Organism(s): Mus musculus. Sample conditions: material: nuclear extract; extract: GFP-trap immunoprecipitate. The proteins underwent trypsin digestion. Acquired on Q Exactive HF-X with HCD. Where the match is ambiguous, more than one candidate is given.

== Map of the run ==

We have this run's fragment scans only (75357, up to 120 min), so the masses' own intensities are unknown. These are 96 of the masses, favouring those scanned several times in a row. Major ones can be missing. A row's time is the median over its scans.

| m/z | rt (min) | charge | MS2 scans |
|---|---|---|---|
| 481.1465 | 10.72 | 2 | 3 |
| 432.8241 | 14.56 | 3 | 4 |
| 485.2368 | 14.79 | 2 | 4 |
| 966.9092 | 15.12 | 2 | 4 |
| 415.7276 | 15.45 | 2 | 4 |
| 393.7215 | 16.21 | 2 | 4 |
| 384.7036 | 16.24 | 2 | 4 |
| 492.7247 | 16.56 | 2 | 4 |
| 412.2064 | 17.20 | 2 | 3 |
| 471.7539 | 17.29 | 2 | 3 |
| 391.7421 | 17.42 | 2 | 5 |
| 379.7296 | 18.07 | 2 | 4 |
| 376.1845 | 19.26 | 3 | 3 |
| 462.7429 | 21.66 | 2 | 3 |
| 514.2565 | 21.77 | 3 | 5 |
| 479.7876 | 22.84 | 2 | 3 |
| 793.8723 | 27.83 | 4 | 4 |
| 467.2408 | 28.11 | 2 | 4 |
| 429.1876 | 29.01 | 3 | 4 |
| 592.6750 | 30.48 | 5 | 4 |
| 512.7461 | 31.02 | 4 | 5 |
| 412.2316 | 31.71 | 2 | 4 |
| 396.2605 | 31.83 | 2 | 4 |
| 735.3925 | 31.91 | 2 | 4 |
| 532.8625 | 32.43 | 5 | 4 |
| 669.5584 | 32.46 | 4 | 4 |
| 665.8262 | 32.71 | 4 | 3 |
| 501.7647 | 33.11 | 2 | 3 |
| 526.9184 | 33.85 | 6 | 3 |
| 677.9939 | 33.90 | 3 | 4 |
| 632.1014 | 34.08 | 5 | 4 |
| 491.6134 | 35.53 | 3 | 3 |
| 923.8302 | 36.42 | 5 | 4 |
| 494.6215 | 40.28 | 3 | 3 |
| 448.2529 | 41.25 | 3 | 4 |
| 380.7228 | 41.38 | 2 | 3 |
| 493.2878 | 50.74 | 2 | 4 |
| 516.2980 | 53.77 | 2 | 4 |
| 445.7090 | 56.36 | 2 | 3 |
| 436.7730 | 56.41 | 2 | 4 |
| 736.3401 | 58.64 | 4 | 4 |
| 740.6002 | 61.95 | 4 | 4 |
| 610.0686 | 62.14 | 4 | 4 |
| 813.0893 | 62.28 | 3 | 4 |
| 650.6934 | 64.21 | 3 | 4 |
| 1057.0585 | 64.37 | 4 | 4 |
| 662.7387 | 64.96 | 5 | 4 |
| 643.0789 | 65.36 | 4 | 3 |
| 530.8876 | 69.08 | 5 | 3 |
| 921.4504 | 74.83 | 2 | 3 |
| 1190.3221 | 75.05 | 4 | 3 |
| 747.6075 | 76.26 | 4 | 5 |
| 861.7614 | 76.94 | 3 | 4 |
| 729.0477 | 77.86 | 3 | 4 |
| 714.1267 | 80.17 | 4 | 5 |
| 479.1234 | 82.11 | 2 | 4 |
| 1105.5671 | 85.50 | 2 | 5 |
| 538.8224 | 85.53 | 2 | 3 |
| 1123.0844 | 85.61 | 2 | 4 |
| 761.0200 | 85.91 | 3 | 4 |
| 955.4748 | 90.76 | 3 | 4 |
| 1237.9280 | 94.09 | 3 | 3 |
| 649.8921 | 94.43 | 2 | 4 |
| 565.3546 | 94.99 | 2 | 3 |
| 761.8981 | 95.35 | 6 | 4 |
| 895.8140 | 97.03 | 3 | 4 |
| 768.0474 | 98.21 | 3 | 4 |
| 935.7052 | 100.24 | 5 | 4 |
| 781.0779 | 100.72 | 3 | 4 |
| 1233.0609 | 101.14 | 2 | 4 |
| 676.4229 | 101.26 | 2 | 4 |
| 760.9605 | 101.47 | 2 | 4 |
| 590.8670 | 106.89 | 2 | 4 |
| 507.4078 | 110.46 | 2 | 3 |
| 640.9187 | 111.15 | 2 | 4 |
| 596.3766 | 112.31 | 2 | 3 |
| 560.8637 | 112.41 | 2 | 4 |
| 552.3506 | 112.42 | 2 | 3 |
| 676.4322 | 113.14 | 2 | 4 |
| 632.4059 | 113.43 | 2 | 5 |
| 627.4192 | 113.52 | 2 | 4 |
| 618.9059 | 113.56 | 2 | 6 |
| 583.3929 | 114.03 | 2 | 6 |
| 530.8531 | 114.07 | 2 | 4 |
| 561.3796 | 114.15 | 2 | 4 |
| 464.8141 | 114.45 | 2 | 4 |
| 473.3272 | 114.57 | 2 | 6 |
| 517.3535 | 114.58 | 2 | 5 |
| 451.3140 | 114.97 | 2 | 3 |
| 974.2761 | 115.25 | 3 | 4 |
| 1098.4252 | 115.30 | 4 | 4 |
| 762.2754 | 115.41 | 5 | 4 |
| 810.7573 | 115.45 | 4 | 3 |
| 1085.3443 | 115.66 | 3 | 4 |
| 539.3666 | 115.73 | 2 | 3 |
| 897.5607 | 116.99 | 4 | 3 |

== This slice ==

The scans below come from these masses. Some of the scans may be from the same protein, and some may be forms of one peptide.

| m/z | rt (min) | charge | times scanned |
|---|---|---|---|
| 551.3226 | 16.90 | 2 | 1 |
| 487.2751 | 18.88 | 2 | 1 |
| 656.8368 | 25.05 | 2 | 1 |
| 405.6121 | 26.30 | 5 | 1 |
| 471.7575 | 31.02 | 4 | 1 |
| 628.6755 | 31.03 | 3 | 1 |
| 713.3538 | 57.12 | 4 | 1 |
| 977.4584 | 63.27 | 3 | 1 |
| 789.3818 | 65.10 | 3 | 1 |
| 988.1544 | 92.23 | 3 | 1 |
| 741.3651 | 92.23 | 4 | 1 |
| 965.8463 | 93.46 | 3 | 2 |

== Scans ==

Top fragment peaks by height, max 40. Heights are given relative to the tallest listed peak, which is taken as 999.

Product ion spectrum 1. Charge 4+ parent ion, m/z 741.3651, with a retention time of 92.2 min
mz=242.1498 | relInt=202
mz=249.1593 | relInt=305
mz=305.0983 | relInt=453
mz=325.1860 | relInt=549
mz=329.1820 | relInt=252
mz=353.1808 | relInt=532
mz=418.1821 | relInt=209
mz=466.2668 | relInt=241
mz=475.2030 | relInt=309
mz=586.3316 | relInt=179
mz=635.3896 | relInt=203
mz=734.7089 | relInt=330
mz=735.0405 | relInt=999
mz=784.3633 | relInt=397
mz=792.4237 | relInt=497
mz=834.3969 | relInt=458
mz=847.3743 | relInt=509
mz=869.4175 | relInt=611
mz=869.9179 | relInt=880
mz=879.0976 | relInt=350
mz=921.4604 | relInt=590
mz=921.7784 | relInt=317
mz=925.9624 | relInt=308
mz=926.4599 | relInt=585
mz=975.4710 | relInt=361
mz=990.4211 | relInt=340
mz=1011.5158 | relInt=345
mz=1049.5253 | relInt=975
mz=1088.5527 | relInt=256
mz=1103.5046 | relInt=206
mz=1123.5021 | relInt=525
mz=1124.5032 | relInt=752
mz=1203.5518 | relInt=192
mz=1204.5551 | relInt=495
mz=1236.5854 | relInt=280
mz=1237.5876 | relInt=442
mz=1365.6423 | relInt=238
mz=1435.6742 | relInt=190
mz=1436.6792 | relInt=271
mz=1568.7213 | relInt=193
Best match: SLQLLMDRVDEMSQDIIKYNTYMR
Confidence: fairly high, 90%
Labelled peaks: 847.3743 is y6, 975.4710 is y7, 1088.5527 is y8, 1204.5551 is y19^2+, 329.1820 is b3

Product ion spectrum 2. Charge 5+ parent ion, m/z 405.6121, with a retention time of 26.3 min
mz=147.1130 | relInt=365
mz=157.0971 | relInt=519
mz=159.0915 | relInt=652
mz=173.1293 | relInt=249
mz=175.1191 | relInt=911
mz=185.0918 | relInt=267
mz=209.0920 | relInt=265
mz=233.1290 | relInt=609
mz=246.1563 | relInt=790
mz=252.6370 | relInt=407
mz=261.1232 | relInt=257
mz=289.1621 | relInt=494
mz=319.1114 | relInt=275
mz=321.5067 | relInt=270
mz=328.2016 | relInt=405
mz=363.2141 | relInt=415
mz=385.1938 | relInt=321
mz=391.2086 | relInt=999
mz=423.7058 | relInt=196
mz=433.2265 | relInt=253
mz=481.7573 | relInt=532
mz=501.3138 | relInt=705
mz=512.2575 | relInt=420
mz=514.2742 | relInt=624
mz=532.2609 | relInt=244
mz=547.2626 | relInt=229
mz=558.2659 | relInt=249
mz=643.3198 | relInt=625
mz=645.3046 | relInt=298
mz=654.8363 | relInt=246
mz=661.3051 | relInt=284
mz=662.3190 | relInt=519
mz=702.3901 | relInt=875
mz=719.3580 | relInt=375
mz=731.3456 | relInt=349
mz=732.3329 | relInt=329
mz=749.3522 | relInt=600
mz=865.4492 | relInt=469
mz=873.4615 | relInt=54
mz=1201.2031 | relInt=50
Best match: unknown

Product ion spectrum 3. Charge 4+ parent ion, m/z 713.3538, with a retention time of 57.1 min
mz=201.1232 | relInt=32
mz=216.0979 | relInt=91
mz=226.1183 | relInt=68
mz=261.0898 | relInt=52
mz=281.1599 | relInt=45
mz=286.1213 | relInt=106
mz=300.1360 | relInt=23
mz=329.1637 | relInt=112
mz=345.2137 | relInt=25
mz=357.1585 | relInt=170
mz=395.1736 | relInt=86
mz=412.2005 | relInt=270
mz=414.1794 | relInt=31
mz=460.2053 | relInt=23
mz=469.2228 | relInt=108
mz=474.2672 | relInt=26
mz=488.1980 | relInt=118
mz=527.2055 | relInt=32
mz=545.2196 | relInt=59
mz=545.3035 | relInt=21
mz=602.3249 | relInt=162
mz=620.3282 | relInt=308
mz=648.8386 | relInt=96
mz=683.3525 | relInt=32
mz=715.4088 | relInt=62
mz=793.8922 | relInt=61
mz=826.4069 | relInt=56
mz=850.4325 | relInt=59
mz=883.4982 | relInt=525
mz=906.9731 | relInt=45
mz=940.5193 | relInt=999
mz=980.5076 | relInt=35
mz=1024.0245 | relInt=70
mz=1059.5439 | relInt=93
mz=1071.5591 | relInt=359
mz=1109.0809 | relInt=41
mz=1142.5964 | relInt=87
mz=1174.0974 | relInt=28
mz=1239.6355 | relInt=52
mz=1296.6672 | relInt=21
Best match: SASQMEVASFLLSKENQPEDRGTPTK
Confidence: fairly high, 90%
Labelled peaks: 345.2137 is y3, 793.8922 is y14^2+, 850.4325 is y15^2+, 906.9731 is y16^2+, 980.5076 is y17^2+, 1024.0245 is y18^2+, 1059.5439 is y19^2+, 1109.0809 is y20^2+, 826.4069 is y22^3+

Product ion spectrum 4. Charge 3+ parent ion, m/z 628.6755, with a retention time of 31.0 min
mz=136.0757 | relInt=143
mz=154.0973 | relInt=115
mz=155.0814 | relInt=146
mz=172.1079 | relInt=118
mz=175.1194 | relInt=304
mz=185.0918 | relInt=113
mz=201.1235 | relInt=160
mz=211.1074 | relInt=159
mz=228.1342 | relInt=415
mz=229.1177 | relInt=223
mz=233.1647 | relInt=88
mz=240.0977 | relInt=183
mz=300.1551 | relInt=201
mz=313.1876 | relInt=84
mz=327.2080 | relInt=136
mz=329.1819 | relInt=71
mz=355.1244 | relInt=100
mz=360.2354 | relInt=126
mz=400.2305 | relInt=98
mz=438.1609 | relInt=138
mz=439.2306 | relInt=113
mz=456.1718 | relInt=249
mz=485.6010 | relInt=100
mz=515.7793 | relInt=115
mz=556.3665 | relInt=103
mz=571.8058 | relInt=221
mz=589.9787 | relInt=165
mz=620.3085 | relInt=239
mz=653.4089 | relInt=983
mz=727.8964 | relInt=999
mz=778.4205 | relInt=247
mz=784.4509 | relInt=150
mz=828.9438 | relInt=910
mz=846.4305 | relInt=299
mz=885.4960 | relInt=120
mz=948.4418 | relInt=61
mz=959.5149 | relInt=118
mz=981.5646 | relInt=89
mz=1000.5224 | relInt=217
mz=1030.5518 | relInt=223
Best match: VQTTPSKPGGDRFIPQR
Confidence: fairly high, 90%
Labelled peaks: 175.1194 is y1, 400.2305 is y3, 571.8058 is y10^2+, 727.8964 is y13^2+, 778.4205 is y14^2+, 828.9438 is y15^2+, 228.1342 is b2, 329.1819 is b3, 211.1074 is b2-17, 155.0814 is internal-PG, 185.0918 is internal-PS, 300.1551 is internal-TTP, 313.1876 is internal-PSK

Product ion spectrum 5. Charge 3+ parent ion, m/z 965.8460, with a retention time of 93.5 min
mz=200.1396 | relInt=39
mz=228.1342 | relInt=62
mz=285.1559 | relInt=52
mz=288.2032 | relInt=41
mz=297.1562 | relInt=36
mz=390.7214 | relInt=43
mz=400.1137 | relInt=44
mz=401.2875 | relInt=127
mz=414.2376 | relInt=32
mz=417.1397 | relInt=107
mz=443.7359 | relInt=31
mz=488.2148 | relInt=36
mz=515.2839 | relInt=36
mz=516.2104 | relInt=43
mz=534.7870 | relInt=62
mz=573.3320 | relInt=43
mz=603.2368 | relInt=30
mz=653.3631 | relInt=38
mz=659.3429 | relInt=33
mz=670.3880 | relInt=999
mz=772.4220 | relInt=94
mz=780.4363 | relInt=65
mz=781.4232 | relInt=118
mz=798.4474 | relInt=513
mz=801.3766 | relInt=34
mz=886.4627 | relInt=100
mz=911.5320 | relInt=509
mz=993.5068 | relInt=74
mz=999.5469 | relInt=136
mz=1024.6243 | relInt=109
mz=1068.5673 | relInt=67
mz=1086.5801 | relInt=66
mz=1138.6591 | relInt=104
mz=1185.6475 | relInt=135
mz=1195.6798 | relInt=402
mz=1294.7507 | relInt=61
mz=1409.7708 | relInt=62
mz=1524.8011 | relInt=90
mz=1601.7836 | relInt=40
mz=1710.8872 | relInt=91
Best match: VADKTGSINISVWDDVGNLIQPGDIIR
Confidence: high, 99%
Labelled peaks: 288.2032 is y2, 401.2875 is y3, 573.3320 is y5, 670.3880 is y6, 798.4474 is y7, 911.5320 is y8, 1024.6243 is y9, 1138.6591 is y10, 1195.6798 is y11, 1294.7507 is y12, 1409.7708 is y13, 1524.8011 is y14, 1710.8872 is y15, 414.2376 is b4, 515.2839 is b5, 659.3429 is b7, 772.4220 is b8, 886.4627 is b9, 443.7359 is b9^2+, 999.5469 is b10, 1086.5801 is b11, 1185.6475 is b12, 1601.7836 is b15, 653.3631 is y6-17, 780.4363 is y7-18, 781.4232 is y7-17, 390.7214 is y7-18^2+, 1068.5673 is b11-18, 534.7870 is b11-18^2+, 200.1396 is internal-IN-28, 228.1342 is internal-IN, 285.1559 is internal-GNL, 417.1397 is internal-WDD, 488.2148 is internal-SVWD, 516.2104 is internal-VWDD

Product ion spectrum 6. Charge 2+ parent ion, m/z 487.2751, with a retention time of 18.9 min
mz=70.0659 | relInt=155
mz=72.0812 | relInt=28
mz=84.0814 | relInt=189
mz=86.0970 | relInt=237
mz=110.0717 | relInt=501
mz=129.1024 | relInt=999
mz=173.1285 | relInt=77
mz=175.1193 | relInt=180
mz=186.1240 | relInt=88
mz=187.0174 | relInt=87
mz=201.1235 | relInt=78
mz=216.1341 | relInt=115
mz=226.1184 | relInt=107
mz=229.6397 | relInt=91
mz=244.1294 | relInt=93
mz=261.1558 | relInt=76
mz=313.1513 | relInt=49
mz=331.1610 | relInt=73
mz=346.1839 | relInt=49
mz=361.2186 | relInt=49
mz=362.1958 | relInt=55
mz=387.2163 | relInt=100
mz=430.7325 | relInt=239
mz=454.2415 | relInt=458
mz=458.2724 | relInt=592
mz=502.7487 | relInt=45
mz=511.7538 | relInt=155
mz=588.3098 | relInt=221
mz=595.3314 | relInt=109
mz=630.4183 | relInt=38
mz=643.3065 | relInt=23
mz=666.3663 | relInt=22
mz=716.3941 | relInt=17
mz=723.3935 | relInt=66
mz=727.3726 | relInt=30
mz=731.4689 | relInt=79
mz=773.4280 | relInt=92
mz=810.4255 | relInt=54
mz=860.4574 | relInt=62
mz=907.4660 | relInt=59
Best match: LSGKEINGR
Confidence: high, 99%
Labelled peaks: 175.1193 is y1, 346.1839 is y3, 588.3098 is y5, 773.4280 is y7, 387.2163 is y7^2+, 860.4574 is y8, 430.7325 is y8^2+, 201.1235 is b2, 173.1285 is a2, 84.0814 is imm. K-17, 86.0970 is imm. L/I

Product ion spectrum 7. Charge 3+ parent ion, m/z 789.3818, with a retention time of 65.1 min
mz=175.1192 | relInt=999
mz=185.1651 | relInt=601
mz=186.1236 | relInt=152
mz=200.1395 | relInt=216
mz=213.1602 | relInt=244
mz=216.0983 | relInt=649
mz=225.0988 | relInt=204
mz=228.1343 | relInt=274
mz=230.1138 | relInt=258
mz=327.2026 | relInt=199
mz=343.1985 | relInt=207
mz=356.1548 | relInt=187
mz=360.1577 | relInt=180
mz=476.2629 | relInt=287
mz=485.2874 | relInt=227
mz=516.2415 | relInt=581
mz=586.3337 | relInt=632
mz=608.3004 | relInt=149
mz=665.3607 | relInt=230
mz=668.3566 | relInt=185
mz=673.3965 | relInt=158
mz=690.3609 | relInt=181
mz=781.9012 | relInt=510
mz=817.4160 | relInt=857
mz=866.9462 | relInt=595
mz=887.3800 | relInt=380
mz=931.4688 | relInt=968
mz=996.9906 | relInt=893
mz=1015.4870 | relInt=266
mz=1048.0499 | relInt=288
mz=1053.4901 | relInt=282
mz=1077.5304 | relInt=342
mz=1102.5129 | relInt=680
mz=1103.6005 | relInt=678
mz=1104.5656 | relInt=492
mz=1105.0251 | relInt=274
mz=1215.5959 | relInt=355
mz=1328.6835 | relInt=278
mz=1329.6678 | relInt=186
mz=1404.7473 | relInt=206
Against scan 3, the neutral mass is about 484.26 Da lighter. Shifted by that mass, divided by the ion's charge: scan 3's y15^2+ to 608.3004 (y10^2+ here), y18^2+ to 781.9012 (y13^2+ here), y19^2+ to 817.4160 (y14^2+ here), y20^2+ to 866.9462 (y15^2+ here).
Best match: SASQMEVASFLLSKENQPEDR
Confidence: high, 99%
Labelled peaks: 175.1192 is y1, 516.2415 is y4, 887.3800 is y7, 1015.4870 is y8, 1102.5129 is y9, 1215.5959 is y10, 608.3004 is y10^2+, 1328.6835 is y11, 781.9012 is y13^2+, 817.4160 is y14^2+, 866.9462 is y15^2+, 931.4688 is y16^2+, 996.9906 is y17^2+, 356.1548 is b4-18, 216.0983 is internal-SQ, 360.1577 is internal-MEV

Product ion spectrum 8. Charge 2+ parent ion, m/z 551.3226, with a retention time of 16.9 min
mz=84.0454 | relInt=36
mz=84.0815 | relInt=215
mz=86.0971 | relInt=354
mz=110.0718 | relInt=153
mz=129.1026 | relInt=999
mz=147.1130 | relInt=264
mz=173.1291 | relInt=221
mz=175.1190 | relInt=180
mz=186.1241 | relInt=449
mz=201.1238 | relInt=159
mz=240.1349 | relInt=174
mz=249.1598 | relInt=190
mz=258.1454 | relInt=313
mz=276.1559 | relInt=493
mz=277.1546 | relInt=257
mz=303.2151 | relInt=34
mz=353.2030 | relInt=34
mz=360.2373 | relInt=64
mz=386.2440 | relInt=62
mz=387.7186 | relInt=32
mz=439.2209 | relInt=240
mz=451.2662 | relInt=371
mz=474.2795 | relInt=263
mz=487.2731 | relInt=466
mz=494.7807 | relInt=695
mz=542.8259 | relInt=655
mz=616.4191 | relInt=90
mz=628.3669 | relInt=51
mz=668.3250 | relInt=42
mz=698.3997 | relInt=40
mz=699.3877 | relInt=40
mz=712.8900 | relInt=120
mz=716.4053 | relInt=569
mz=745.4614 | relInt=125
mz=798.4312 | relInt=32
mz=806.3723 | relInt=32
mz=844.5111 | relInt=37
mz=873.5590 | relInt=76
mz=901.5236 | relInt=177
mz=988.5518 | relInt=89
Compared with scan 6, this peptide measures about 128.09 Da heavier. Recurring here: scan 6's b2. Moved by the same mass, divided by the ion's charge: scan 6's y1 to 303.2151 (y2 here), y3 to 474.2795 (y4 here), y5 to 716.4053 (y6 here), y7 to 901.5236 (y8 here), y7^2+ to 451.2662 (y8^2+ here).
Best match: LSGKEINGRK
Confidence: high, 99%
Labelled peaks: 147.1130 is y1, 303.2151 is y2, 360.2373 is y3, 474.2795 is y4, 716.4053 is y6, 844.5111 is y7, 901.5236 is y8, 451.2662 is y8^2+, 988.5518 is y9, 494.7807 is y9^2+, 201.1238 is b2, 258.1454 is b3, 386.2440 is b4, 628.3669 is b6, 129.1026 is y1-18, 698.3997 is y6-18, 699.3877 is y6-17, 240.1349 is b3-18, 173.1291 is a2, 186.1241 is internal-GK, 84.0454 is imm. E-18, 84.0815 is imm. K-17, 86.0971 is imm. L/I

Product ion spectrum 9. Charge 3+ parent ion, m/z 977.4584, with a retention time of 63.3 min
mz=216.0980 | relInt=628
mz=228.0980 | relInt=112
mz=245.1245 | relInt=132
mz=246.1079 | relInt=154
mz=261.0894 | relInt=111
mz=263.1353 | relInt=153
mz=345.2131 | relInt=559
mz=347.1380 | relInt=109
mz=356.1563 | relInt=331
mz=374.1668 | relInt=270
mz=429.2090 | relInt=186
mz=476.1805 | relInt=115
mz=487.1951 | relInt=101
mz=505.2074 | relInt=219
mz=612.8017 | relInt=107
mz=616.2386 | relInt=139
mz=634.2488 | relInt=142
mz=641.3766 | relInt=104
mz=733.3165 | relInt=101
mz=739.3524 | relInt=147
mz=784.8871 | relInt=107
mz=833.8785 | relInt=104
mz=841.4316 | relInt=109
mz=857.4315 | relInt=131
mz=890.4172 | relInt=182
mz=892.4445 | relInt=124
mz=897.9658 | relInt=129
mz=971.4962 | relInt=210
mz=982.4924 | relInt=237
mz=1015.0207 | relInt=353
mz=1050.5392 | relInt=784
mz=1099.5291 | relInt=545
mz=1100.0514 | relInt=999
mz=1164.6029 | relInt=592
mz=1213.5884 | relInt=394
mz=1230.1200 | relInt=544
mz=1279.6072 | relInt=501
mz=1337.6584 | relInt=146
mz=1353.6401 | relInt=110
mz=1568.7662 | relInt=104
Against scan 3, the neutral mass is about 79.97 Da heavier. Recurring here: that scan's y3. Shifted by that mass, divided by the ion's charge: that scan's y14^2+ to 833.8785, y15^2+ to 890.4172, y19^2+ to 1099.5291.
Best match: SASQMEVASFLLSKENQPEDRGT[Phospho]PTK
Confidence: high, 98%
Labelled peaks: 345.2131 is y3, 739.3524 is y6, 833.8785 is y14^2+, 890.4172 is y15^2+, 1099.5291 is y19^2+, 1213.5884 is y21^2+, 246.1079 is b3, 374.1668 is b4, 505.2074 is b5, 634.2488 is b6, 733.3165 is b7, 641.3766 is y6-98, 982.4924 is y9-98, 612.8017 is y11-98^2+, 1353.6401 is y12-98, 1568.7662 is y14-98, 784.8871 is y14-98^2+, 841.4316 is y15-98^2+, 897.9658 is y16-98^2+, 971.4962 is y17-98^2+, 1015.0207 is y18-98^2+, 1050.5392 is y19-98^2+, 1164.6029 is y21-98^2+, 1230.1200 is y22-98^2+, 1337.6584 is y24-98^2+, 228.0980 is b3-18, 356.1563 is b4-18, 487.1951 is b5-18, 616.2386 is b6-18, 216.0980 is internal-SQ, 261.0894 is internal-ME, 347.1380 is internal-SQM, 476.1805 is internal-SQME

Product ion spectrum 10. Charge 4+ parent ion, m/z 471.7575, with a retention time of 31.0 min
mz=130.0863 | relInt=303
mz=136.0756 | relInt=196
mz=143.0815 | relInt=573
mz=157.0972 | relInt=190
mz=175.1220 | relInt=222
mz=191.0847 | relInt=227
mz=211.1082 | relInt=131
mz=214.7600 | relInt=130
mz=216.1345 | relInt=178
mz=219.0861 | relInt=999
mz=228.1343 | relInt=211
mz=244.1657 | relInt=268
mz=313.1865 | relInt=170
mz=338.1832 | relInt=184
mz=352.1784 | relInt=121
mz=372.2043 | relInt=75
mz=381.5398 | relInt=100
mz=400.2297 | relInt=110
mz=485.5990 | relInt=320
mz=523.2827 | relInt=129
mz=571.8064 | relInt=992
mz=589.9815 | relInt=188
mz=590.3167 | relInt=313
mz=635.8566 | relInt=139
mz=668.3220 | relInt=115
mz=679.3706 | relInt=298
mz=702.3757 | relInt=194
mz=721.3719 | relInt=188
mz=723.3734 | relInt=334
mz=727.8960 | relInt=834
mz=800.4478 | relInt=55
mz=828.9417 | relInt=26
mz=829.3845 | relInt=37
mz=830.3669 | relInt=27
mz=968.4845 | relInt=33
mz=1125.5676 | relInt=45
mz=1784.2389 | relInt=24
The same neutral mass as scan 4, at another charge and at about the same time. The peaks in common include scan 4's b2, y3, y10^2+, y13^2+ and y15^2+.
Best match: VQTTPSKPGGDRFIPQR
Confidence: high, 99%
Labelled peaks: 400.2297 is y3, 523.2827 is y9^2+, 571.8064 is y10^2+, 381.5398 is y10^3+, 635.8566 is y11^2+, 679.3706 is y12^2+, 727.8960 is y13^2+, 485.5990 is y13^3+, 828.9417 is y15^2+, 228.1343 is b2, 211.1082 is b2-17, 216.1345 is internal-SK, 313.1865 is internal-PSK

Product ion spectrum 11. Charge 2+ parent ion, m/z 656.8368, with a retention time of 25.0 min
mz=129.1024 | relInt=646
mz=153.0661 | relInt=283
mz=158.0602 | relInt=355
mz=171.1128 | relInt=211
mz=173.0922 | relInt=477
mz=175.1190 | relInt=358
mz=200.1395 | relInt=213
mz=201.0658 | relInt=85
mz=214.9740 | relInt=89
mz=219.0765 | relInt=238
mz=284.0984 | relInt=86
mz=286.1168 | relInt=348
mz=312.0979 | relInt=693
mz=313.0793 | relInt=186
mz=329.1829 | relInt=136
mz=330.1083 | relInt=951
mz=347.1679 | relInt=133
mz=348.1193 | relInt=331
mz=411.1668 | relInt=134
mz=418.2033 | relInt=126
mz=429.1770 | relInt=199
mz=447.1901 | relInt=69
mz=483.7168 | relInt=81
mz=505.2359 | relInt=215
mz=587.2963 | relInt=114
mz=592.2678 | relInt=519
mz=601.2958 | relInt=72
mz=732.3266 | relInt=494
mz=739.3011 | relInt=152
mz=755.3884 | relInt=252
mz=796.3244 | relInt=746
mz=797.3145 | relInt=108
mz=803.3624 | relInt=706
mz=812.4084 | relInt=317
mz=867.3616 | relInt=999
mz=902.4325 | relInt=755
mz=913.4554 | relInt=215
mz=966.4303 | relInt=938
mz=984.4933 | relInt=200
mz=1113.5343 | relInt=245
Best match: AKEATGPAPSPMR
Confidence: high, 99%
Labelled peaks: 175.1190 is y1, 587.2963 is y5, 755.3884 is y7, 812.4084 is y8, 913.4554 is y9, 984.4933 is y10, 1113.5343 is y11, 200.1395 is b2, 329.1829 is b3

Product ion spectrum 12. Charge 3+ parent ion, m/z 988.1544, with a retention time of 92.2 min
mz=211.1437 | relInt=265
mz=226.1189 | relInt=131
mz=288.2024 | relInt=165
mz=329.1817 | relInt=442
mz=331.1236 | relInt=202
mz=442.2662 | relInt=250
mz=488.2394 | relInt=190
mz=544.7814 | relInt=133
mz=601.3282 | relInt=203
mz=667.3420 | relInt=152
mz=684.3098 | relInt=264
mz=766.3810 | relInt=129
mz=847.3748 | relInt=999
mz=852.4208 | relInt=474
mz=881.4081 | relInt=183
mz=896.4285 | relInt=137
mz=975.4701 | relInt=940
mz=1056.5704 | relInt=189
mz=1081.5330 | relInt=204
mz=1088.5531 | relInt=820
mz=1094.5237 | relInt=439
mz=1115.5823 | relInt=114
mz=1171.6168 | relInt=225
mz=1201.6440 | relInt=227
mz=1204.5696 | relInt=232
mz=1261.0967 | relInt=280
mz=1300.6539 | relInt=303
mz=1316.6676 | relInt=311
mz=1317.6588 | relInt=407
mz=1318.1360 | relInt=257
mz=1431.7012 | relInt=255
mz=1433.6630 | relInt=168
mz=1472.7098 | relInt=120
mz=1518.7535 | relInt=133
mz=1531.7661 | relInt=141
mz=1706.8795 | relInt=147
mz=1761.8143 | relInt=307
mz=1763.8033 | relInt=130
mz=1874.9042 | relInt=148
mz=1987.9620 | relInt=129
The same neutral mass as scan 1, in a different charge state and at about the same time. Recurring here: that scan's b3, y6, y7, y8 and y19^2+.
Best match: SLQLLMDRVDEMSQDIIKYNTYMR
Confidence: high, 99%
Labelled peaks: 684.3098 is y5, 847.3748 is y6, 975.4701 is y7, 488.2394 is y7^2+, 1088.5531 is y8, 544.7814 is y8^2+, 1201.6440 is y9, 601.3282 is y9^2+, 1316.6676 is y10, 1531.7661 is y12, 766.3810 is y12^2+, 896.4285 is y14^2+, 1081.5330 is y17^2+, 1204.5696 is y19^2+, 1261.0967 is y20^2+, 1317.6588 is y21^2+, 329.1817 is b3, 442.2662 is b4, 1056.5704 is b9, 1171.6168 is b10, 1300.6539 is b11, 1431.7012 is b12, 1518.7535 is b13, 1761.8143 is b15, 881.4081 is b15^2+, 1874.9042 is b16, 1987.9620 is b17, 331.1236 is internal-SQD

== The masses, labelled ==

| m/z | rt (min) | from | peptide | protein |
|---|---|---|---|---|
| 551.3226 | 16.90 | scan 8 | LSGKEINGRK | Srsf5 |
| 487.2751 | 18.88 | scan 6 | LSGKEINGR | Srsf5 |
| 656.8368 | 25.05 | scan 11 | AKEATGPAPSPMR | Cdc20 |
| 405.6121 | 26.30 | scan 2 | unknown | - |
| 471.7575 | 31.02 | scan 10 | VQTTPSKPGGDRFIPQR | Cdc20 |
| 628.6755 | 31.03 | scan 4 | VQTTPSKPGGDRFIPQR | Cdc20 |
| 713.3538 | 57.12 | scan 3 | SASQMEVASFLLSKENQPEDRGTPTK | Cdc20 |
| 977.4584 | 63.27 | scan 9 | SASQMEVASFLLSKENQPEDRGT[Phospho]PTK | Cdc20 |
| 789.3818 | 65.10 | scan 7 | SASQMEVASFLLSKENQPEDR | Cdc20 |
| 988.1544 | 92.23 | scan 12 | SLQLLMDRVDEMSQDIIKYNTYMR | Eif3h |
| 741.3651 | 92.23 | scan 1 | SLQLLMDRVDEMSQDIIKYNTYMR | Eif3h |
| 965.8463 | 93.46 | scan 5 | VADKTGSINISVWDDVGNLIQPGDIIR | Nabp2 |

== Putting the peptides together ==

- Scans 3, 4, 7, 9, 10 and 11: 4 peptides of Cell division cycle protein 20 homolog (Cdc20, Q9JJ66). These scans cover residues 32-44 and 67-109 of its 499 residues.
- Scans 6 and 8: 2 peptides of Serine/arginine-rich splicing factor 5 (Srsf5, O35326). These scans cover residues 164-173 of its 269 residues.